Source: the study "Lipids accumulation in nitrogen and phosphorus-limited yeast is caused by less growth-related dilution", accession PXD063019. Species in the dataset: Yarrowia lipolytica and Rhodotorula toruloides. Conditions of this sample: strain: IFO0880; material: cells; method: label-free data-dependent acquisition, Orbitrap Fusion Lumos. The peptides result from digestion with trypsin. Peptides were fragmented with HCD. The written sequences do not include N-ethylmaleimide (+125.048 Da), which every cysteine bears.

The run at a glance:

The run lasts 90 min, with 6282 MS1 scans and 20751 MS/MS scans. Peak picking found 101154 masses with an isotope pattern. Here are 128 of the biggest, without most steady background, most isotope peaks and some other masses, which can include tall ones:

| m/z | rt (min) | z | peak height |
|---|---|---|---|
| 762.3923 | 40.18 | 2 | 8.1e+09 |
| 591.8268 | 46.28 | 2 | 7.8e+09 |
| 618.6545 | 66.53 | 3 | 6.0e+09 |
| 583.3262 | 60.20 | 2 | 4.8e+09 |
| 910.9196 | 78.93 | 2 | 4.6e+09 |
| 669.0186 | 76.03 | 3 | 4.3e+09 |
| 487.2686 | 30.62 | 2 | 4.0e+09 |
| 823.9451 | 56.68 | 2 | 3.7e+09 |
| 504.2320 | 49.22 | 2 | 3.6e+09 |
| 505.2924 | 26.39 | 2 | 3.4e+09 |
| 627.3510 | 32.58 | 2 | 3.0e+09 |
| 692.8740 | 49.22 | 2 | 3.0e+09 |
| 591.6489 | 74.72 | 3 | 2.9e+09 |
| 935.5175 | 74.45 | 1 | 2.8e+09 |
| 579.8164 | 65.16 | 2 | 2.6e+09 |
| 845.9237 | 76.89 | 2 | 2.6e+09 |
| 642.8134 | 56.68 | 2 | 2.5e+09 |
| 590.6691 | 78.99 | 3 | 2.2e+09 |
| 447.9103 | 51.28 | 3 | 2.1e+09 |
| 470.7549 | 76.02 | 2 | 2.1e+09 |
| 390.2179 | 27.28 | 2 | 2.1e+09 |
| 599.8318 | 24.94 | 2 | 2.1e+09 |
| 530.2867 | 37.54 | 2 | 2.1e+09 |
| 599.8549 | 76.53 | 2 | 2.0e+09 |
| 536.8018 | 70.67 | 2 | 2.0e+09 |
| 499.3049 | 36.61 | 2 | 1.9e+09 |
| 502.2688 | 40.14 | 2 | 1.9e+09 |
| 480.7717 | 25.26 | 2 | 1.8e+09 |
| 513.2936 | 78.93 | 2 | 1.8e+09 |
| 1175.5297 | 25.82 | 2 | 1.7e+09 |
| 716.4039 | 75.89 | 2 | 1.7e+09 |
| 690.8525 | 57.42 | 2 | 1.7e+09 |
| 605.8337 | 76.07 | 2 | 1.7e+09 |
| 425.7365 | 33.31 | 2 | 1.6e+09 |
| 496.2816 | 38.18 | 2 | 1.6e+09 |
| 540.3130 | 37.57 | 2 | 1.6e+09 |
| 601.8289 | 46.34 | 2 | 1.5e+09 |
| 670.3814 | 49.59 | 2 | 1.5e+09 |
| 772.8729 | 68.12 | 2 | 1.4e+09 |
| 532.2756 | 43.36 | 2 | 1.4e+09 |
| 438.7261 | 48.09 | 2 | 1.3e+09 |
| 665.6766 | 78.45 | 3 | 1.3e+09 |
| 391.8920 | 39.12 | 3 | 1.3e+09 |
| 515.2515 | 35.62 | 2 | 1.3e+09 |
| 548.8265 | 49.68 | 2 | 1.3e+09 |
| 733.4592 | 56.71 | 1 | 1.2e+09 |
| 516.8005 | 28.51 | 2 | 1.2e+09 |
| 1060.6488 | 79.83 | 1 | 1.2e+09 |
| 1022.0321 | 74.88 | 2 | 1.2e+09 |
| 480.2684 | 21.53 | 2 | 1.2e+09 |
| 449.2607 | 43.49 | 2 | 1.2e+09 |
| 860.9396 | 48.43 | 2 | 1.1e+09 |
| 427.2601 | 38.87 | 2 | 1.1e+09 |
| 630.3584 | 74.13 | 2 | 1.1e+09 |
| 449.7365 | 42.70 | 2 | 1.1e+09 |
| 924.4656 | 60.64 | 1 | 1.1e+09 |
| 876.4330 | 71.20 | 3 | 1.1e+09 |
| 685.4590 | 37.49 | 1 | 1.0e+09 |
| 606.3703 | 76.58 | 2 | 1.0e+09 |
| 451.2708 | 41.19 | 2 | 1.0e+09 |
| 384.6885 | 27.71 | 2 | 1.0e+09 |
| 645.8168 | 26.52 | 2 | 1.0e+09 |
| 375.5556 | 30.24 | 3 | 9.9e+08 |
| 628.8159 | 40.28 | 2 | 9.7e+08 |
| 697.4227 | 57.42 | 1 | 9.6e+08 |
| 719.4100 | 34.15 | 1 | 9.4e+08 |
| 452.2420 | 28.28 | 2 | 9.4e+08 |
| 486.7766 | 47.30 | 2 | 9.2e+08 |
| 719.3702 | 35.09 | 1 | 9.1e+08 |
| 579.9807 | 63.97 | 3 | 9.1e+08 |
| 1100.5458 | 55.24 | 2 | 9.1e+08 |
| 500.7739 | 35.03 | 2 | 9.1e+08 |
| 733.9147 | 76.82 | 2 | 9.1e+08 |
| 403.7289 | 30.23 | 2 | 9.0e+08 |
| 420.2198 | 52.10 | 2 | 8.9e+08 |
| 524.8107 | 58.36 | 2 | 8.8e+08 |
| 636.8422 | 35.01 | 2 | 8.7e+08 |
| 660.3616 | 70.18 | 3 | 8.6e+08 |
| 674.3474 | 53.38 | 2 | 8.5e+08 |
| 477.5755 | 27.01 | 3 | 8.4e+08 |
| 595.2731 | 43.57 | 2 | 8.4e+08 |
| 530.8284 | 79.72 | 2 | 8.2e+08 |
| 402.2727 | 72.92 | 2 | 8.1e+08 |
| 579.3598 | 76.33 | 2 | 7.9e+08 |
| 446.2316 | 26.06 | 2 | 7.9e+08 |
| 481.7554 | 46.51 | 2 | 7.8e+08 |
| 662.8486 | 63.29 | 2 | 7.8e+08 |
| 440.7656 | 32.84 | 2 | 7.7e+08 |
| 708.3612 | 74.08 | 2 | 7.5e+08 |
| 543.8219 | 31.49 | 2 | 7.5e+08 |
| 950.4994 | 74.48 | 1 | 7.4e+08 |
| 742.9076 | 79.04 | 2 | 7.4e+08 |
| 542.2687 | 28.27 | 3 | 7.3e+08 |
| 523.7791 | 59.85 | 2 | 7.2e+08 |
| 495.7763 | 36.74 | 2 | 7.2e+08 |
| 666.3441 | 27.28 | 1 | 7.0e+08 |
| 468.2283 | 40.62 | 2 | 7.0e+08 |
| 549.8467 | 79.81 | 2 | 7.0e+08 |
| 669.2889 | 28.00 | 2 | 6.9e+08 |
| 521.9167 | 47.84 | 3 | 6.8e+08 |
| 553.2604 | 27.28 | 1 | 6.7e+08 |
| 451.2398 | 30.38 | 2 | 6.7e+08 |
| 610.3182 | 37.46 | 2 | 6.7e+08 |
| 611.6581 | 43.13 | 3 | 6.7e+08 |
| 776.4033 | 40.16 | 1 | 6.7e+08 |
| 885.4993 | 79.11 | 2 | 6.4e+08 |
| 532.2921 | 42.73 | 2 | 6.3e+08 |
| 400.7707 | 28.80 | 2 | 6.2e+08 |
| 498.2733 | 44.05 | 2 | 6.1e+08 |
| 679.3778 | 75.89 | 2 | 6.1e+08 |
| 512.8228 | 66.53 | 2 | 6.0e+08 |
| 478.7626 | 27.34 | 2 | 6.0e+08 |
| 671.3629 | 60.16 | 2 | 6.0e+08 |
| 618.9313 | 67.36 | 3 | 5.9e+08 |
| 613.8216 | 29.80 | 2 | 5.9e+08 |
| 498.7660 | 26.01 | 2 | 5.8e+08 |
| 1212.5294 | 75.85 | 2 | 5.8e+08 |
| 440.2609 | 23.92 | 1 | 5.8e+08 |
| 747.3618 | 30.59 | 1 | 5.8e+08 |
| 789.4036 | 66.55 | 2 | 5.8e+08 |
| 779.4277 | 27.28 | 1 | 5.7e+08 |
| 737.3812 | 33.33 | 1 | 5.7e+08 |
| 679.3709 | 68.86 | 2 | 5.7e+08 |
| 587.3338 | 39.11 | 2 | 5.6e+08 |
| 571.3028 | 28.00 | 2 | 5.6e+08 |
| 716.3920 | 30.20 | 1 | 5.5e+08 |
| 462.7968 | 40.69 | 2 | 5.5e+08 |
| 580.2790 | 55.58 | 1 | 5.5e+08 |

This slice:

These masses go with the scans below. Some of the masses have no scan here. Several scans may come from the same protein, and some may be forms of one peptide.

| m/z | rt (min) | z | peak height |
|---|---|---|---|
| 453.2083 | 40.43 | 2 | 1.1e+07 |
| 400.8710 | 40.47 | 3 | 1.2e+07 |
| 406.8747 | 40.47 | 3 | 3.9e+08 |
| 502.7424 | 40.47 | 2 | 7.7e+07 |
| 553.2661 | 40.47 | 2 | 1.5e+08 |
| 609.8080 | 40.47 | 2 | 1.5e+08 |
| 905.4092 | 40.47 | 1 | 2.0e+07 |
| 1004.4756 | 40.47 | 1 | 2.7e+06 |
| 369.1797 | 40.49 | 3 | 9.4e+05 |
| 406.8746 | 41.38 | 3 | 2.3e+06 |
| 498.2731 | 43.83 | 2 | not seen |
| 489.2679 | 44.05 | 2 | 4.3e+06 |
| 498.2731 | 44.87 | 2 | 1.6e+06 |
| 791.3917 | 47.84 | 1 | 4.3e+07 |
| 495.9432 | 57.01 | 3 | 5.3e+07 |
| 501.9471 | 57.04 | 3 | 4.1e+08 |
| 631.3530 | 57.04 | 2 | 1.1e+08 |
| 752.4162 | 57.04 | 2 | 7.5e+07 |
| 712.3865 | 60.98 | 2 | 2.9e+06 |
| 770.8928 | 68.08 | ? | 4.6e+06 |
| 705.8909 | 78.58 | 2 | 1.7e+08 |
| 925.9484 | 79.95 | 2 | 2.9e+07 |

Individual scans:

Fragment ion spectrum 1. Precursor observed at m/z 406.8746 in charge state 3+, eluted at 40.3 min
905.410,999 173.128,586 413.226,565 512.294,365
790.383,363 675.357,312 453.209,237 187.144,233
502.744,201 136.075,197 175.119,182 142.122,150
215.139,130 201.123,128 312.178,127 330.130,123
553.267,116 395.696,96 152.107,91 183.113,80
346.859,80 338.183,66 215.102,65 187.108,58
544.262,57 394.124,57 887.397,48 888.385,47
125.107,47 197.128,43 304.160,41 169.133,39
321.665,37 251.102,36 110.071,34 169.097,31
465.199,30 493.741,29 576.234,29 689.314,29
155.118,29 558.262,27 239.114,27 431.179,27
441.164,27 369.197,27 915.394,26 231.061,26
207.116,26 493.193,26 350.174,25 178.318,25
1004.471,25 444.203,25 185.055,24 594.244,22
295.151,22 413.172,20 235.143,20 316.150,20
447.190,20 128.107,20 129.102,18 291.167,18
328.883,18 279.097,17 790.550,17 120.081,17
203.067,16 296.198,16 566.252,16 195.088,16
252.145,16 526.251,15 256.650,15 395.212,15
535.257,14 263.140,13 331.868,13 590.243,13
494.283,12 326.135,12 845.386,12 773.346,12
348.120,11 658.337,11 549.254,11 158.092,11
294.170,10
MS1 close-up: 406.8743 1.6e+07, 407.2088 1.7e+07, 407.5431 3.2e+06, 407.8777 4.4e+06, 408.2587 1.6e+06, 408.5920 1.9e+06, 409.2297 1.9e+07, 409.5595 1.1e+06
Peptide matches:
* LTVDDYVTHR - 99%
Peaks accounted for: [(110.071, "Imm-H"), (136.075, "Imm-Y"), (158.092, "y1-NH3"), (173.128, "int(TV-CO)"), (175.119, "y1"), (183.113, "int(TV-H2O)"), (187.108, "int(VD-CO)"), (187.144, "a2"), (197.128, "b2-H2O"), (201.123, "int(TV)"), (203.067, "int(DD-CO)"), (207.116, "y3^2"), (215.102, "int(VD)"), (215.139, "b2"), (231.061, "int(DD)"), (235.143, "int(YV-CO)"), (239.114, "int(TH)"), (251.102, "int(DY-CO)"), (256.650, "y4^2"), (263.140, "int(YV)"), (279.097, "int(DY)"), (295.151, "y2-NH3"), (296.198, "b3-H2O"), (312.178, "y2"), (316.150, "int(TVD)"), (330.130, "int(VDD)"), (338.183, "y5^2"), (394.124, "int(DDY)"), (395.212, "y3-H2O"), (395.696, "y6^2"), (413.226, "y3"), (431.179, "int(TVDD)"), (444.203, "y7-H2O^2"), (453.209, "y7^2"), (493.193, "int(VDDY)"), (493.741, "y8-H2O^2"), (494.283, "y4-H2O"), (502.744, "y8^2"), (512.294, "y4"), (526.251, "b5-H2O"), (544.262, "b5"), (553.267, "y9^2"), (658.337, "y5-NH3"), (675.357, "y5"), (689.314, "b6-H2O"), (790.383, "y6"), (887.397, "y7-H2O"), (888.385, "y7-NH3"), (905.410, "y7"), (1004.471, "y8")]

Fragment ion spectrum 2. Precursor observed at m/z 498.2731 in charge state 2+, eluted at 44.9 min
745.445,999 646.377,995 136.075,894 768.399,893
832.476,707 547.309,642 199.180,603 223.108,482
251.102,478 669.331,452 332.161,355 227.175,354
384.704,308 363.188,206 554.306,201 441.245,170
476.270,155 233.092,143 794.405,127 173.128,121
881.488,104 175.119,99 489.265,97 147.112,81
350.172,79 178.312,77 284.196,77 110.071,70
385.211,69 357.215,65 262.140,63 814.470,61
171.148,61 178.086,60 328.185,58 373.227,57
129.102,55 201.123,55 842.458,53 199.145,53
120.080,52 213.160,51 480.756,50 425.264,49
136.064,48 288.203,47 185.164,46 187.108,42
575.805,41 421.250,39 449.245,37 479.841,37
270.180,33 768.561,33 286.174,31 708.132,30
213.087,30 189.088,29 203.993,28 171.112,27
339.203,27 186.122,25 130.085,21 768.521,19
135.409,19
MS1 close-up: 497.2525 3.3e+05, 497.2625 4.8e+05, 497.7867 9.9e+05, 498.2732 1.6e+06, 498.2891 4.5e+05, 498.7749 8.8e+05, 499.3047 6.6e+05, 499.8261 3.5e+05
Peptide matches:
* YSVVAITDK - 99%
Peaks accounted for: [(129.102, "y1-H2O"), (130.085, "y1-NH3"), (136.075, "Imm-Y"), (147.112, "y1"), (171.112, "int(VA)"), (171.148, "int(VV-CO)"), (187.108, "int(SV)"), (199.145, "int(VV)"), (223.108, "a2"), (233.092, "b2-H2O"), (251.102, "b2"), (262.140, "y2"), (270.180, "int(VVA)"), (284.196, "int(VAI)"), (286.174, "int(SVV)"), (332.161, "b3-H2O"), (350.172, "b3"), (357.215, "int(SVVA)"), (363.188, "y3"), (373.227, "y7^2"), (476.270, "y4"), (489.265, "precursor-H2O^2"), (547.309, "y5"), (646.377, "y6"), (745.445, "y7"), (814.470, "y8-H2O"), (832.476, "y8")]

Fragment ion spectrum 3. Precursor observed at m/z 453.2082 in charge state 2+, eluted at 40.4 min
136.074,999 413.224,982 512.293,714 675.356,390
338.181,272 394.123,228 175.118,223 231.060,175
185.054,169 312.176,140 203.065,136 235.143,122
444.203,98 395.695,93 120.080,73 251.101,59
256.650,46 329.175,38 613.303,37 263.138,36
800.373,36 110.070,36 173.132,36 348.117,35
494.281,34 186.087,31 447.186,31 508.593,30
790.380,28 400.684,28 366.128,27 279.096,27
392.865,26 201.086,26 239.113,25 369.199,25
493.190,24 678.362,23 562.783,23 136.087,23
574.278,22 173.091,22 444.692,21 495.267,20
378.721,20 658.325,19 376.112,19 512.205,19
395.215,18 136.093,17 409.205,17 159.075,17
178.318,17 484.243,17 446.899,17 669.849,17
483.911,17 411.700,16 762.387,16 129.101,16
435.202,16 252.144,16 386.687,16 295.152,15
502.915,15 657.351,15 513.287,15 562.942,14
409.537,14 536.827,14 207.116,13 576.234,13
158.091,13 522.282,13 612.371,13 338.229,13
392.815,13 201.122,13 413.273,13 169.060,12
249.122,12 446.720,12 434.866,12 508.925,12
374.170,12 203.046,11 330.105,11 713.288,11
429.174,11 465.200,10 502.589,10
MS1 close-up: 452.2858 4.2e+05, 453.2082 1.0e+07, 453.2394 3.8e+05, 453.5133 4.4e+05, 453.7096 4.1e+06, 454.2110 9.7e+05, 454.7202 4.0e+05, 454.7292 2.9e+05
Against scan 1, this peptide measures about 313.20 Da lighter. The two peak together, so the shorter may have broken off the longer in the ion source. Shared peaks include scan 1's y2, y3, y4, y4^2, y5, y5^2, y6 and y6^2. Shifted by that mass: that scan's b5 to 231.060 (b2 here).
Peptide matches:
* DDYVTHR - 99%
Peaks accounted for: [(110.070, "Imm-H"), (136.074, "Imm-Y"), (158.091, "y1-NH3"), (175.118, "y1"), (201.122, "int(VT)"), (203.065, "a2"), (231.060, "b2"), (235.143, "int(YV-CO)"), (239.113, "int(TH)"), (251.101, "int(DY-CO)"), (256.650, "y4^2"), (263.138, "int(YV)"), (279.096, "int(DY)"), (295.152, "y2-NH3"), (312.176, "y2"), (329.175, "y5-H2O^2"), (338.181, "y5^2"), (366.128, "a3"), (376.112, "b3-H2O"), (386.687, "y6-H2O^2"), (394.123, "b3"), (395.215, "y3-H2O"), (395.695, "y6^2"), (413.224, "y3"), (444.203, "precursor-H2O^2"), (444.692, "precursor-NH3^2"), (493.190, "b4"), (494.281, "y4-H2O"), (495.267, "y4-NH3"), (512.293, "y4"), (657.351, "y5-H2O"), (658.325, "y5-NH3"), (675.356, "y5"), (713.288, "b6-H2O"), (790.380, "y6")]

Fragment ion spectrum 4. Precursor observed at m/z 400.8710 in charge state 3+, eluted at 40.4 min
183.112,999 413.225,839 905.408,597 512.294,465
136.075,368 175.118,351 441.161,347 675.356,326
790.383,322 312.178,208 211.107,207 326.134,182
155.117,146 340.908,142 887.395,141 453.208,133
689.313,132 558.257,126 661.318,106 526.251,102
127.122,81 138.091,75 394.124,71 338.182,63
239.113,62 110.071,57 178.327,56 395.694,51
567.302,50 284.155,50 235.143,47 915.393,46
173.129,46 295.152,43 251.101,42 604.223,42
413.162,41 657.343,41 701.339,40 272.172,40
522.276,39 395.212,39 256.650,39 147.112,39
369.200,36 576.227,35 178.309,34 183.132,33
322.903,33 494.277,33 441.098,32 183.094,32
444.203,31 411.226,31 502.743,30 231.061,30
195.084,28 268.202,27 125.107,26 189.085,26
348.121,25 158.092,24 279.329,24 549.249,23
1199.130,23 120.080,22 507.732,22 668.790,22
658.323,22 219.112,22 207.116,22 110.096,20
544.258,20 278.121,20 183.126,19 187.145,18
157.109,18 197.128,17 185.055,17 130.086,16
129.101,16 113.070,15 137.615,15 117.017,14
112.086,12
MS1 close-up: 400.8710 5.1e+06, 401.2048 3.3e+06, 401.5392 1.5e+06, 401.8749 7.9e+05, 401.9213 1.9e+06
Compared with scan 1, the neutral mass is about 18.01 Da lighter. Recurring here: scan 1's y4^2, y5, y5^2, y6, y6^2, y7, y7^2 and y8^2. Shifted by that mass, divided by the ion's charge: scan 1's b2 to 197.128, b5 to 526.251, y9^2 to 544.258.
Peptide matches:
* LT[Dehydrated]VDDYVTHR - 90%
Peaks accounted for: [(110.071, "Imm-H"), (112.086, "Imm-R-NH3"), (136.075, "Imm-Y"), (155.117, "int(T[Dehydrated]V-CO)"), (157.109, "y1-H2O"), (158.092, "y1-NH3"), (175.118, "y1"), (183.112, "int(T[Dehydrated]V)"), (197.128, "b2"), (207.116, "y3^2"), (231.061, "int(DD)"), (239.113, "int(TH)"), (256.650, "y4^2"), (268.202, "a3"), (295.152, "y2-NH3"), (312.178, "y2"), (338.182, "y5^2"), (394.124, "int(DDY)"), (395.212, "y3-H2O"), (395.694, "y6^2"), (411.226, "b4"), (413.225, "y3"), (444.203, "y7-H2O^2"), (453.208, "y7^2"), (494.277, "y4-H2O"), (502.743, "y8^2"), (512.294, "y4"), (526.251, "b5"), (544.258, "y9^2"), (657.343, "y5-H2O"), (661.318, "a6"), (675.356, "y5"), (689.313, "b6"), (790.383, "y6"), (887.395, "y7-H2O"), (905.408, "y7")]

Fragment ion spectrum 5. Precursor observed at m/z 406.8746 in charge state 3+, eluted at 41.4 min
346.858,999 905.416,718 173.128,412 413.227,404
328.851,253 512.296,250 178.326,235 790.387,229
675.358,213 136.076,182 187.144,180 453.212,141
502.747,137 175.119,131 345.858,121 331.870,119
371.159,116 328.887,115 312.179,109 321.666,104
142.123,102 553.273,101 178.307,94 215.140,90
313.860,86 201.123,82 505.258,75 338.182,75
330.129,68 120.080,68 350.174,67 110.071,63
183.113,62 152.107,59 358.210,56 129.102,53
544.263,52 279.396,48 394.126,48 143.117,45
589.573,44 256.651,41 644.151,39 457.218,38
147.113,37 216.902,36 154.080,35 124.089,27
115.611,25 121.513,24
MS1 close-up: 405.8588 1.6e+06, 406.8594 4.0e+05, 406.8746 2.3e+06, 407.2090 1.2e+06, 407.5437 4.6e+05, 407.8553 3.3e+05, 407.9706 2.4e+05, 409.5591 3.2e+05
The same precursor as scan 1. Recurring here: that scan's y4^2, y5, y5^2, y6, y7, y7^2, y8^2 and y9^2.
Peptide matches:
* LTVDDYVTHR - 99%
Peaks accounted for: [(110.071, "Imm-H"), (136.076, "Imm-Y"), (173.128, "int(TV-CO)"), (175.119, "y1"), (183.113, "int(TV-H2O)"), (187.144, "a2"), (201.123, "int(TV)"), (215.140, "b2"), (256.651, "y4^2"), (312.179, "y2"), (330.129, "int(VDD)"), (338.182, "y5^2"), (394.126, "int(DDY)"), (413.227, "y3"), (453.212, "y7^2"), (502.747, "y8^2"), (512.296, "y4"), (544.263, "b5"), (553.273, "y9^2"), (675.358, "y5"), (790.387, "y6"), (905.416, "y7")]

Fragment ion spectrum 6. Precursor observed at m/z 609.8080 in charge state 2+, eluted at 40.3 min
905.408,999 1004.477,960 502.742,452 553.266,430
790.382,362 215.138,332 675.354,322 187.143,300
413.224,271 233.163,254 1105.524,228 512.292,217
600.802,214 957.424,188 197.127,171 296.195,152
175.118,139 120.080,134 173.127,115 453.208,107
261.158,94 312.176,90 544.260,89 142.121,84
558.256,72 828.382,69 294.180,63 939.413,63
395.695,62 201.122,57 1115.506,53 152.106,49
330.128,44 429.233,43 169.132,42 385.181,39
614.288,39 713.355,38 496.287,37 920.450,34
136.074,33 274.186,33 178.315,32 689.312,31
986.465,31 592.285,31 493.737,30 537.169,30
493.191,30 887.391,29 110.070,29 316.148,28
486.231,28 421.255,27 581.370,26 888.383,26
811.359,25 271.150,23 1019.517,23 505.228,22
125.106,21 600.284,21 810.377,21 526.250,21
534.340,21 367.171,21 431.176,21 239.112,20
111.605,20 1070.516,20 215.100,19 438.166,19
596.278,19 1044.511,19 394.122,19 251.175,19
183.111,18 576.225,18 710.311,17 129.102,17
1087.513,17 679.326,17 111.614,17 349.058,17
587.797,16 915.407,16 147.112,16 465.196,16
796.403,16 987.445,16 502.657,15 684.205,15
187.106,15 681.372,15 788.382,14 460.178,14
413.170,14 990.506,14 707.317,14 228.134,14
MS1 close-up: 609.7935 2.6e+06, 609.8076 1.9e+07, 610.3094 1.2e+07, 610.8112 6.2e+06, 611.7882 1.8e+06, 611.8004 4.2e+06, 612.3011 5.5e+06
Same neutral mass as scan 1, at another charge and at about the same time. The peaks in common include scan 1's y5, y6, y6^2, y7, y7^2, y8, y8^2 and y9^2.
Peptide matches:
* LTVDDYVTHR - 99%
Peaks accounted for: [(110.070, "Imm-H"), (136.074, "Imm-Y"), (173.127, "int(TV-CO)"), (175.118, "y1"), (183.111, "int(TV-H2O)"), (187.106, "int(VD-CO)"), (187.143, "a2"), (197.127, "b2-H2O"), (201.122, "int(TV)"), (215.100, "int(VD)"), (215.138, "b2"), (239.112, "int(TH)"), (296.195, "b3-H2O"), (312.176, "y2"), (316.148, "int(TVD)"), (330.128, "int(VDD)"), (394.122, "int(DDY)"), (395.695, "y6^2"), (413.224, "y3"), (429.233, "b4"), (431.176, "int(TVDD)"), (453.208, "y7^2"), (493.191, "int(VDDY)"), (493.737, "y8-H2O^2"), (502.742, "y8^2"), (512.292, "y4"), (526.250, "b5-H2O"), (544.260, "b5"), (553.266, "y9^2"), (600.802, "precursor-H2O^2"), (675.354, "y5"), (679.326, "a6"), (689.312, "b6-H2O"), (707.317, "b6"), (788.382, "b7-H2O"), (790.382, "y6"), (887.391, "y7-H2O"), (888.383, "y7-NH3"), (905.408, "y7"), (986.465, "y8-H2O"), (987.445, "y8-NH3"), (1004.477, "y8"), (1087.513, "y9-H2O"), (1105.524, "y9")]

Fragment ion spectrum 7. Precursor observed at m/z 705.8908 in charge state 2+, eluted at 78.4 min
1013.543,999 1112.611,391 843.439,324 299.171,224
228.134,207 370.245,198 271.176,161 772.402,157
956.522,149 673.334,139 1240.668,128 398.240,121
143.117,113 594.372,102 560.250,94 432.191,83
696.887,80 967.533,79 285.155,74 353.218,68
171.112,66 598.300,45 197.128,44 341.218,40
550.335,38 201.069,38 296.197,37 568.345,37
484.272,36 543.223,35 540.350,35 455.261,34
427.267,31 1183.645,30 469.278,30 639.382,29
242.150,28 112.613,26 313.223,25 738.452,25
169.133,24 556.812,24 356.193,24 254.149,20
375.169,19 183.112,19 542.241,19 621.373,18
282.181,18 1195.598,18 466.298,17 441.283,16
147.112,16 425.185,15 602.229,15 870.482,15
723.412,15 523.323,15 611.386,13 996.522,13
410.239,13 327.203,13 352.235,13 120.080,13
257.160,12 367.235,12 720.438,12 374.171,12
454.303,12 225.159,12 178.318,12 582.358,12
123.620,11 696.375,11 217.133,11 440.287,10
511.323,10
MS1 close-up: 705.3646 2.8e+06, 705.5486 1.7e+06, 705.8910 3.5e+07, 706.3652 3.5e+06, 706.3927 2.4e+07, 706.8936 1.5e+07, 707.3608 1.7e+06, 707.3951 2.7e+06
Peptide matches:
* GLGAVGLAVIQGCK - 99%
Peaks accounted for: [(143.117, "a2"), (147.112, "y1"), (171.112, "b2"), (228.134, "b3"), (242.150, "int(IQ)"), (271.176, "a4"), (285.155, "int(GAVG)"), (299.171, "b4"), (341.218, "int(VIQ)"), (370.245, "a5"), (375.169, "y2"), (398.240, "b5"), (427.267, "a6"), (432.191, "y3"), (455.261, "b6"), (540.350, "a7"), (542.241, "y4-H2O"), (543.223, "y4-NH3"), (550.335, "b7-H2O"), (556.812, "y10^2"), (560.250, "y4"), (568.345, "b7"), (611.386, "a8"), (621.373, "b8-H2O"), (639.382, "b8"), (673.334, "y5"), (696.887, "precursor-H2O^2"), (720.438, "b9-H2O"), (738.452, "b9"), (772.402, "y6"), (843.439, "y7"), (956.522, "y8"), (996.522, "y9-NH3"), (1013.543, "y9"), (1112.611, "y10"), (1183.645, "y11"), (1240.668, "y12")]

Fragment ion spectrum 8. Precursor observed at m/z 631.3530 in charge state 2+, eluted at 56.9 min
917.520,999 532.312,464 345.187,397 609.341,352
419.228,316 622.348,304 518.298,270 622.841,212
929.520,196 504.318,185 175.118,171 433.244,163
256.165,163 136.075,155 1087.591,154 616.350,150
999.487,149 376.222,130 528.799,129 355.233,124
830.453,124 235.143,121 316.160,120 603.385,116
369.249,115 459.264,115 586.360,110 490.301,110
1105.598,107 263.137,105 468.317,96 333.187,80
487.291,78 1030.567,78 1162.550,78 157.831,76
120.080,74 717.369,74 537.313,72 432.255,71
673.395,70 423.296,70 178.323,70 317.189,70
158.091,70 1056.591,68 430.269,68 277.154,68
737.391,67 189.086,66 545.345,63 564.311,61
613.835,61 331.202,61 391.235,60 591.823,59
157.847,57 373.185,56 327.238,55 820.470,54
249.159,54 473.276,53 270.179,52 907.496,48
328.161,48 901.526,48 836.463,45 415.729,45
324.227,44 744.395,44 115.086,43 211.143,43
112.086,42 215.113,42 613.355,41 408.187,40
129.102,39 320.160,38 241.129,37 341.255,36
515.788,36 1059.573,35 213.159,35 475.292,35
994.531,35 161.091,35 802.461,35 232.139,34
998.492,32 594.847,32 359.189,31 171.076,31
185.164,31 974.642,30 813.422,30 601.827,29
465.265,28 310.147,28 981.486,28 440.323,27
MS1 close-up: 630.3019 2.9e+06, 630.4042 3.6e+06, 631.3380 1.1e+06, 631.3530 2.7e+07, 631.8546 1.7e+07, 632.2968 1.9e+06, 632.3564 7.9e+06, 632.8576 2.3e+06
Peptide matches:
* STRPFQLVTGR - 99%
Peaks accounted for: [(112.086, "Imm-R-NH3"), (120.080, "Imm-F"), (158.091, "y1-NH3"), (161.091, "a2"), (171.076, "b2-H2O"), (175.118, "y1"), (185.164, "int(LV-CO)"), (189.086, "b2"), (213.159, "int(LV)"), (215.113, "y2-NH3"), (232.139, "y2"), (316.160, "y3-NH3"), (317.189, "a3"), (328.161, "b3-NH3"), (333.187, "y3"), (345.187, "b3"), (359.189, "b6^2"), (373.185, "int(PFQ)"), (415.729, "b7^2"), (432.255, "y4"), (459.264, "y8^2"), (465.265, "b8^2"), (515.788, "b9^2"), (528.799, "y9-NH3^2"), (537.313, "y9^2"), (545.345, "y5"), (622.348, "precursor-H2O^2"), (622.841, "precursor-NH3^2"), (673.395, "y6"), (717.369, "b6"), (802.461, "y7-H2O"), (813.422, "b7-NH3"), (820.470, "y7"), (830.453, "b7"), (901.526, "a8"), (917.520, "y8"), (929.520, "b8"), (1030.567, "b9"), (1056.591, "y9-NH3"), (1087.591, "b10")]

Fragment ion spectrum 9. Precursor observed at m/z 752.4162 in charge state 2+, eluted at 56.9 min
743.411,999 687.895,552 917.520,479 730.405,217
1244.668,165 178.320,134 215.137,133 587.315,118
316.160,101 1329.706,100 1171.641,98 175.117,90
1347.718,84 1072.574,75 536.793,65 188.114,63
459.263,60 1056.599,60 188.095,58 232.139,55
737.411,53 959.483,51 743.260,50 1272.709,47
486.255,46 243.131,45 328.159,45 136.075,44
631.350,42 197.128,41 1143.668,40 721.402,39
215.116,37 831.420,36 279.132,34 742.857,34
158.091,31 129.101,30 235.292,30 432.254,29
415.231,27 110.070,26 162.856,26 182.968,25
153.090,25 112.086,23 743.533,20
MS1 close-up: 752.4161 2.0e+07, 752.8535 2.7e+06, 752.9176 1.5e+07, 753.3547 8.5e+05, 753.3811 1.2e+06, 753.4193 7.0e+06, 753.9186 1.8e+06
Relative to scan 8, the neutral mass is about 242.13 Da heavier. The two peak together, so the shorter may have broken off the longer in the ion source. Recurring here: scan 8's y1, y2, y4, y8 and y8^2. Shifted by that mass, divided by the ion's charge: scan 8's b3 to 587.315 (b5 here), b6 to 959.483 (b8 here), b7 to 1072.574 (b9 here), b7^2 to 536.793 (b9^2 here), b8 to 1171.641 (b10 here).
Peptide matches:
* EISTRPFQLVTGR - 99%
Peaks accounted for: [(112.086, "Imm-R-NH3"), (158.091, "y1-NH3"), (175.117, "y1"), (215.116, "y2-NH3"), (215.137, "a2"), (232.139, "y2"), (243.131, "b2"), (316.160, "y3-NH3"), (415.231, "y4-NH3"), (432.254, "y4"), (459.263, "y8^2"), (536.793, "b9^2"), (587.315, "b5"), (631.350, "y11^2"), (687.895, "y12^2"), (743.411, "precursor-H2O^2"), (831.420, "b7"), (917.520, "y8"), (959.483, "b8"), (1056.599, "y9-NH3"), (1072.574, "b9"), (1171.641, "b10"), (1244.668, "y11-NH3"), (1272.709, "b11"), (1329.706, "b12")]

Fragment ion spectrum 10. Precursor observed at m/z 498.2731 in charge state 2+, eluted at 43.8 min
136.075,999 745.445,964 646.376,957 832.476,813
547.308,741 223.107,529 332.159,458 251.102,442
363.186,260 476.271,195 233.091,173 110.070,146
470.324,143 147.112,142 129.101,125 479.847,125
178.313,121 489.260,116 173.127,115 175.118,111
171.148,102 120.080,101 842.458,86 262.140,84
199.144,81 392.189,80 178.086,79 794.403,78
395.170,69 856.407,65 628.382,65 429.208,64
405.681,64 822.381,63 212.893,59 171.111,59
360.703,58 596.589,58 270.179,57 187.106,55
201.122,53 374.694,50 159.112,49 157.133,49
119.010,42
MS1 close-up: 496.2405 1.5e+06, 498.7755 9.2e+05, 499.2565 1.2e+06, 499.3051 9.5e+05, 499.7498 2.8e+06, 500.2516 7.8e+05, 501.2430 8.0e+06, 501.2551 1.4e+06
Same precursor as scan 2. Shared peaks include that scan's y1, y2, y3, y4, y5, y6, y7 and y8.
Peptide matches:
* YSVVAITDK - 99%
Peaks accounted for: [(129.101, "y1-H2O"), (136.075, "Imm-Y"), (147.112, "y1"), (159.112, "int(SV-CO)"), (171.111, "int(VA)"), (171.148, "int(VV-CO)"), (187.106, "int(SV)"), (199.144, "int(VV)"), (223.107, "a2"), (233.091, "b2-H2O"), (251.102, "b2"), (262.140, "y2"), (270.179, "int(VVA)"), (332.159, "b3-H2O"), (363.186, "y3"), (476.271, "y4"), (547.308, "y5"), (646.376, "y6"), (745.445, "y7"), (832.476, "y8")]

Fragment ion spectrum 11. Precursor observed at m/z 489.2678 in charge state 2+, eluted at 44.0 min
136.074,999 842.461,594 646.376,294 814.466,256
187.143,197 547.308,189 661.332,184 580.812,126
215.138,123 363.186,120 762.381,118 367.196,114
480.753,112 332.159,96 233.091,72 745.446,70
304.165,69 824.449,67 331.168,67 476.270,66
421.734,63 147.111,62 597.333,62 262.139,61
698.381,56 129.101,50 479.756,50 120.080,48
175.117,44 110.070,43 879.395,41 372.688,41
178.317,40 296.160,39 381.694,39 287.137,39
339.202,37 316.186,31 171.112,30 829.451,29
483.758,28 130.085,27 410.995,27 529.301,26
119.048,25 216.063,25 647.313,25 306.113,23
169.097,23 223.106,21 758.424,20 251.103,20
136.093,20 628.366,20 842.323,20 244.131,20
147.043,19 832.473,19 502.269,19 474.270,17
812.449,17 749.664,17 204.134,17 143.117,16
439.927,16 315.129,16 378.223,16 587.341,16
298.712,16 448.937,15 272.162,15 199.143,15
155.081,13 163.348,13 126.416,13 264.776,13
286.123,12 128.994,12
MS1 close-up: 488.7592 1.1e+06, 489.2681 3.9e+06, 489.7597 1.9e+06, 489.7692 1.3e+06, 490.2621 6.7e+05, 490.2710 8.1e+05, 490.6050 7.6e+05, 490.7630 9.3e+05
Relative to scan 2, the neutral mass is about 18.01 Da lighter. Recurring here: scan 2's y1, y2, y3, y4, y5, y6 and y7. Moved by the same mass: that scan's b2 to 233.091, b3 to 332.159, y8 to 814.466.
Peptide matches:
* YS[Dehydrated]VVAITDK - 90%
Peaks accounted for: [(129.101, "y1-H2O"), (130.085, "y1-NH3"), (136.074, "Imm-Y"), (143.117, "int(VA-CO)"), (147.111, "y1"), (169.097, "int(S[Dehydrated]V)"), (171.112, "int(VA)"), (187.143, "int(IT-CO)"), (199.143, "int(VV)"), (215.138, "int(IT)"), (233.091, "b2"), (244.131, "y2-H2O"), (262.139, "y2"), (304.165, "a3"), (332.159, "b3"), (339.202, "int(S[Dehydrated]VVA)"), (363.186, "y3"), (474.270, "a5"), (476.270, "y4"), (480.753, "precursor-NH3^2"), (502.269, "b5"), (529.301, "y5-H2O"), (547.308, "y5"), (597.333, "b6-H2O"), (628.366, "y6-H2O"), (646.376, "y6"), (698.381, "b7-H2O"), (745.446, "y7"), (814.466, "y8")]

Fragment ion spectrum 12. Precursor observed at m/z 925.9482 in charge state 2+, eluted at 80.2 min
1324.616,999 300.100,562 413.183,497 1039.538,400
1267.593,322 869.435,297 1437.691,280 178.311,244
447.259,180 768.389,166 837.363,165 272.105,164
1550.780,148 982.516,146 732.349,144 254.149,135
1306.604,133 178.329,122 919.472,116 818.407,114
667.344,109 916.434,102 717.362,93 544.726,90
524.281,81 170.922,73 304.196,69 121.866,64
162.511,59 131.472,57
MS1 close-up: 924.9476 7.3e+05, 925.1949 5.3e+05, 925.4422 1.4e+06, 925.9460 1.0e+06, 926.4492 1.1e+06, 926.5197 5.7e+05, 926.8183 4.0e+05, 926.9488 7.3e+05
Peptide matches:
* ACLLGCGLTTGYGAATK via the M+1 peak - 99%
Peaks accounted for: [(272.105, "a2"), (300.100, "b2"), (413.183, "b3"), (447.259, "y5"), (667.344, "y7"), (768.389, "y8"), (869.435, "y9"), (916.434, "precursor-H2O^2"), (982.516, "y10"), (1039.538, "y11"), (1267.593, "y12"), (1306.604, "y13-H2O"), (1324.616, "y13"), (1437.691, "y14"), (1550.780, "y15")]

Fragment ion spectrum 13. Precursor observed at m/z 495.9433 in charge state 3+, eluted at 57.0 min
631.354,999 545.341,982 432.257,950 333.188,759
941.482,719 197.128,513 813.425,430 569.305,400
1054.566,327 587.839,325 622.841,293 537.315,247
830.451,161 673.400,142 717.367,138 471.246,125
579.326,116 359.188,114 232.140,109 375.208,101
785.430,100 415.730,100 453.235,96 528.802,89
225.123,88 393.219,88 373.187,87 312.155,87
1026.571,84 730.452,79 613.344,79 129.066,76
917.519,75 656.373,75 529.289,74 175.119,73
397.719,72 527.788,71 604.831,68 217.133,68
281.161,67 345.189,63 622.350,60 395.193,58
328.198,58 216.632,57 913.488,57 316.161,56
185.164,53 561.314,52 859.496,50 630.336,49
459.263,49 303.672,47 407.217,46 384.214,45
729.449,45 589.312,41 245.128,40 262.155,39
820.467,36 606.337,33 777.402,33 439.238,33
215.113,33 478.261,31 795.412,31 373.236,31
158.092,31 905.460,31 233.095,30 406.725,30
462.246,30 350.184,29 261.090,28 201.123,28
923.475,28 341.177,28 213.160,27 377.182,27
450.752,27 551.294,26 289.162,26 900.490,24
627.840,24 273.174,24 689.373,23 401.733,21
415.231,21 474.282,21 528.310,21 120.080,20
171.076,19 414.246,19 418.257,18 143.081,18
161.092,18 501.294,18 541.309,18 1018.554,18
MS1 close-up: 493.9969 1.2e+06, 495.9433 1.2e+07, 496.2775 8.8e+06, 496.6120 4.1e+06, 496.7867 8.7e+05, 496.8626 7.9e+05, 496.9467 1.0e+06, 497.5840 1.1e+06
Against scan 9, the neutral mass is about 18.01 Da lighter. Recurring here: that scan's y1, y2, y4, y8, y8^2 and y11^2. Moved by the same mass: that scan's b2 to 225.123, b5 to 569.305, b7 to 813.425, b8 to 941.482, b9 to 1054.566.
Peptide matches:
* [Glu->pyro-Glu]-EISTRPFQLVTGR - 75%
* something else - 25%
Peaks accounted for: [(120.080, "Imm-F"), (158.092, "y1-NH3"), (175.119, "y1"), (185.164, "int(LV-CO)"), (197.128, "a2"), (201.123, "int(IS)"), (213.160, "int(LV)"), (215.113, "y2-NH3"), (216.632, "y4^2"), (217.133, "int(PF-CO)"), (225.123, "b2"), (232.140, "y2"), (245.128, "int(PF)"), (273.174, "y5^2"), (312.155, "b3"), (316.161, "y3-NH3"), (328.198, "y6-H2O^2"), (333.188, "y3"), (345.189, "int(STR)"), (373.187, "int(PFQ)"), (395.193, "b4-H2O"), (401.733, "y7-H2O^2"), (407.217, "b7^2"), (414.246, "y4-H2O"), (415.231, "y4-NH3"), (432.257, "y4"), (450.752, "y8-NH3^2"), (459.263, "y8^2"), (471.246, "b8^2"), (527.788, "b9^2"), (528.310, "y5-NH3"), (528.802, "y9-NH3^2"), (529.289, "int(RPFQ)"), (537.315, "y9^2"), (541.309, "a5"), (545.341, "y5"), (551.294, "b5-H2O"), (569.305, "b5"), (579.326, "y10-NH3^2"), (587.839, "y10^2"), (622.350, "y11-H2O^2"), (622.841, "y11-NH3^2"), (627.840, "b11^2"), (631.354, "y11^2"), (656.373, "y6-NH3"), (673.400, "y6"), (785.430, "a7"), (795.412, "b7-H2O"), (813.425, "b7"), (820.467, "y7"), (900.490, "y8-NH3"), (913.488, "a8"), (917.519, "y8"), (923.475, "b8-H2O"), (941.482, "b8"), (1026.571, "a9"), (1054.566, "b9")]

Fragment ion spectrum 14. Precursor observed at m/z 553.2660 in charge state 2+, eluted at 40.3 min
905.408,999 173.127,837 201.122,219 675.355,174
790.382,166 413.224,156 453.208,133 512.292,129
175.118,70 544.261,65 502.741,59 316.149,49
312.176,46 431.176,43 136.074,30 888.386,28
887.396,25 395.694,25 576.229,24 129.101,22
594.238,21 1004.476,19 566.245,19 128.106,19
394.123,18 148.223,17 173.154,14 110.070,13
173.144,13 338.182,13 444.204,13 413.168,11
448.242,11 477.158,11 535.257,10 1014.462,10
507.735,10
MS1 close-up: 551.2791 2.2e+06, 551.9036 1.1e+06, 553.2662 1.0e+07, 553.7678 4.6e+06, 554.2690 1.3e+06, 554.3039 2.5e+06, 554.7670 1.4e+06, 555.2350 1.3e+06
Against scan 6, this peptide measures about 113.08 Da lighter. The two peak together, so the shorter may have broken off the longer in the ion source. The peaks in common include scan 6's y4, y5, y6, y6^2, y7, y7^2, y8 and y8^2. Moved by the same mass: that scan's b4 to 316.149 (b3 here), b5 to 431.176 (b4 here), b6 to 594.238 (b5 here).
Peptide matches:
* TVDDYVTHR - 99%
Peaks accounted for: [(110.070, "Imm-H"), (136.074, "Imm-Y"), (173.127, "a2"), (175.118, "y1"), (201.122, "b2"), (312.176, "y2"), (316.149, "b3"), (338.182, "y5^2"), (394.123, "int(DDY)"), (395.694, "y6^2"), (413.168, "b4-H2O"), (413.224, "y3"), (431.176, "b4"), (444.204, "y7-H2O^2"), (453.208, "y7^2"), (502.741, "y8^2"), (512.292, "y4"), (544.261, "precursor-H2O^2"), (566.245, "a5"), (576.229, "b5-H2O"), (594.238, "b5"), (675.355, "y5"), (790.382, "y6"), (887.396, "y7-H2O"), (888.386, "y7-NH3"), (905.408, "y7"), (1004.476, "y8")]

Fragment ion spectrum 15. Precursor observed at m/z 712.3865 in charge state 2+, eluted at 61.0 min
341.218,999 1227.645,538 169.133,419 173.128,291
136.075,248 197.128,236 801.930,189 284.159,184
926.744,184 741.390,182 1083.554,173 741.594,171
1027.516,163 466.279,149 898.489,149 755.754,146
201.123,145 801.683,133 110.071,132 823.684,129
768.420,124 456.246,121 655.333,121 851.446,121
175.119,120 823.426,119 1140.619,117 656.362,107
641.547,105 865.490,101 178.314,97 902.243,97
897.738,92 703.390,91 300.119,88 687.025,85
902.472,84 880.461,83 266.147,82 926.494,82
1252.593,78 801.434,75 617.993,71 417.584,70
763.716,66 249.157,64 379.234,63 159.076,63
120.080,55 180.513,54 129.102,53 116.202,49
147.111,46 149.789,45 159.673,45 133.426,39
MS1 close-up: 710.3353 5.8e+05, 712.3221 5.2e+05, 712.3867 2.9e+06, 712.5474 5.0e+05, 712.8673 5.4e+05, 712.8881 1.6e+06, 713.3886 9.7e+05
Peptide matches:
* PVSIEEITVDPPK - 99%
Peaks accounted for: [(129.102, "y1-H2O"), (147.111, "y1"), (169.133, "a2"), (173.128, "int(SI-CO)"), (197.128, "b2"), (201.123, "int(SI)"), (266.147, "b3-H2O"), (284.159, "b3"), (341.218, "y3"), (379.234, "b4-H2O"), (456.246, "y4"), (655.333, "b6"), (656.362, "y6"), (703.390, "precursor-H2O^2"), (768.420, "b7"), (851.446, "b8-H2O"), (880.461, "y8-H2O"), (898.489, "y8"), (1027.516, "y9"), (1083.554, "b10"), (1140.619, "y10"), (1227.645, "y11")]

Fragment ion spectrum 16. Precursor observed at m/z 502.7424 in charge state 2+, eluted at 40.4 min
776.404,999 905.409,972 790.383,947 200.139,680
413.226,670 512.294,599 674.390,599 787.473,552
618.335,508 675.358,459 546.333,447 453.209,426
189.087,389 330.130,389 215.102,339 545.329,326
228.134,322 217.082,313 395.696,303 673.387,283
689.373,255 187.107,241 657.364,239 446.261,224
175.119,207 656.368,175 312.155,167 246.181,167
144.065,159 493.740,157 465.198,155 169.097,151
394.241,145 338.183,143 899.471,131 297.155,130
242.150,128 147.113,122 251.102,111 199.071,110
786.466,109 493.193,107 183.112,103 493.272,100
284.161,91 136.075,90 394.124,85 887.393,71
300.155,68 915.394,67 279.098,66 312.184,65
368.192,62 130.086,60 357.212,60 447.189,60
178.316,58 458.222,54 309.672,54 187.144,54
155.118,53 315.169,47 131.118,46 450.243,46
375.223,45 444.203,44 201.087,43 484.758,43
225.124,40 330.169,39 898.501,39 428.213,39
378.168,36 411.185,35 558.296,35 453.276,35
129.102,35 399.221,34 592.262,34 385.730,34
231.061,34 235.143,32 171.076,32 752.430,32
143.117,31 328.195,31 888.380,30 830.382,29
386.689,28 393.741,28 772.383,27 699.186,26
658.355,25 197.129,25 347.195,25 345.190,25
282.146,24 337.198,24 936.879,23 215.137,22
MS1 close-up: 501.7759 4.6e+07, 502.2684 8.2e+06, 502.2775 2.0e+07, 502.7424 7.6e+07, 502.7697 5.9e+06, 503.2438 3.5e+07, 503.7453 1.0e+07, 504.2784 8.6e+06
Against scan 3, the neutral mass is about 99.07 Da heavier. The two peak together, so the shorter may have broken off the longer in the ion source. The peaks in common include scan 3's y1, y3, y4, y5, y5^2, y6 and y6^2. Shifted by that mass: scan 3's b2 to 330.130 (b3 here), b3 to 493.193 (b4 here), b4 to 592.262 (b5 here).
Peptide matches:
* VDDYVTHR - 99%
Peaks accounted for: [(136.075, "Imm-Y"), (175.119, "y1"), (187.107, "a2"), (215.102, "b2"), (330.130, "b3"), (338.183, "y5^2"), (378.168, "int(DYV)"), (386.689, "y6-H2O^2"), (394.124, "int(DDY)"), (395.696, "y6^2"), (413.226, "y3"), (444.203, "y7-H2O^2"), (453.209, "y7^2"), (465.198, "a4"), (493.193, "b4"), (493.740, "precursor-H2O^2"), (512.294, "y4"), (592.262, "b5"), (675.358, "y5"), (790.383, "y6"), (887.393, "y7-H2O"), (888.380, "y7-NH3"), (905.409, "y7")]

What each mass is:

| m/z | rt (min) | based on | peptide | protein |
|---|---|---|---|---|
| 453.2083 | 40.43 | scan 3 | DDYVTHR | S-(hydroxymethyl)glutathione dehydrogenase (A0A061B927) |
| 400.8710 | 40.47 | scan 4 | LT[Dehydrated]VDDYVTHR | S-(hydroxymethyl)glutathione dehydrogenase (A0A061B927) |
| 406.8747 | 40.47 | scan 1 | LTVDDYVTHR | S-(hydroxymethyl)glutathione dehydrogenase (A0A061B927) |
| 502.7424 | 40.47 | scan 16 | VDDYVTHR | S-(hydroxymethyl)glutathione dehydrogenase (A0A061B927) |
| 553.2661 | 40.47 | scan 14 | TVDDYVTHR | S-(hydroxymethyl)glutathione dehydrogenase (A0A061B927) |
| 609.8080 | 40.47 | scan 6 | LTVDDYVTHR | S-(hydroxymethyl)glutathione dehydrogenase (A0A061B927) |
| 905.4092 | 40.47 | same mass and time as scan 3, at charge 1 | DDYVTHR | S-(hydroxymethyl)glutathione dehydrogenase (A0A061B927) |
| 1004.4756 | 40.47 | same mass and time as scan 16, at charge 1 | VDDYVTHR | S-(hydroxymethyl)glutathione dehydrogenase (A0A061B927) |
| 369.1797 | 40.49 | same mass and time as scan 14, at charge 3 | TVDDYVTHR | S-(hydroxymethyl)glutathione dehydrogenase (A0A061B927) |
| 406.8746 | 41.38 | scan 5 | LTVDDYVTHR | S-(hydroxymethyl)glutathione dehydrogenase (A0A061B927) |
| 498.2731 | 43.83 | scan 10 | YSVVAITDK | S-(hydroxymethyl)glutathione dehydrogenase (A0A061B927) |
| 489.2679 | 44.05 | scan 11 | YS[Dehydrated]VVAITDK | S-(hydroxymethyl)glutathione dehydrogenase (A0A061B927) |
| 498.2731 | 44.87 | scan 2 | YSVVAITDK | S-(hydroxymethyl)glutathione dehydrogenase (A0A061B927) |
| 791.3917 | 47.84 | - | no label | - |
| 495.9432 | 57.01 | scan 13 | [Glu->pyro-Glu]-EISTRPFQLVTGR (uncertain) | S-(hydroxymethyl)glutathione dehydrogenase (A0A061B927), if the peptide is right |
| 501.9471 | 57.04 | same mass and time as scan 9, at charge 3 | EISTRPFQLVTGR | S-(hydroxymethyl)glutathione dehydrogenase (A0A061B927) |
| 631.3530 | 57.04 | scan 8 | STRPFQLVTGR | S-(hydroxymethyl)glutathione dehydrogenase (A0A061B927) |
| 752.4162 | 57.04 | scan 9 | EISTRPFQLVTGR | S-(hydroxymethyl)glutathione dehydrogenase (A0A061B927) |
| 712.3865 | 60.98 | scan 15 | PVSIEEITVDPPK | S-(hydroxymethyl)glutathione dehydrogenase (A0A061B927) |
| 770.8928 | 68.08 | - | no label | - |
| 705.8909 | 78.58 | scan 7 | GLGAVGLAVIQGCK | S-(hydroxymethyl)glutathione dehydrogenase (A0A061B927) |
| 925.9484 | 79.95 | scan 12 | ACLLGCGLTTGYGAATK via the M+1 peak | S-(hydroxymethyl)glutathione dehydrogenase (A0A061B927) |

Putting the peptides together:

- Scans 1, 2, 3, 4, 5, 6, 7, 8, 9, 10, 11, 12, 14, 15 and 16: 10 peptides of S-(hydroxymethyl)glutathione dehydrogenase (RHTO0S_08e01442g, A0A061B927). These scans cover residues 22-34, 158-166, 172-188, 202-215, 305-317 and 345-354 of its 381 residues. Scan 13 may belong here too.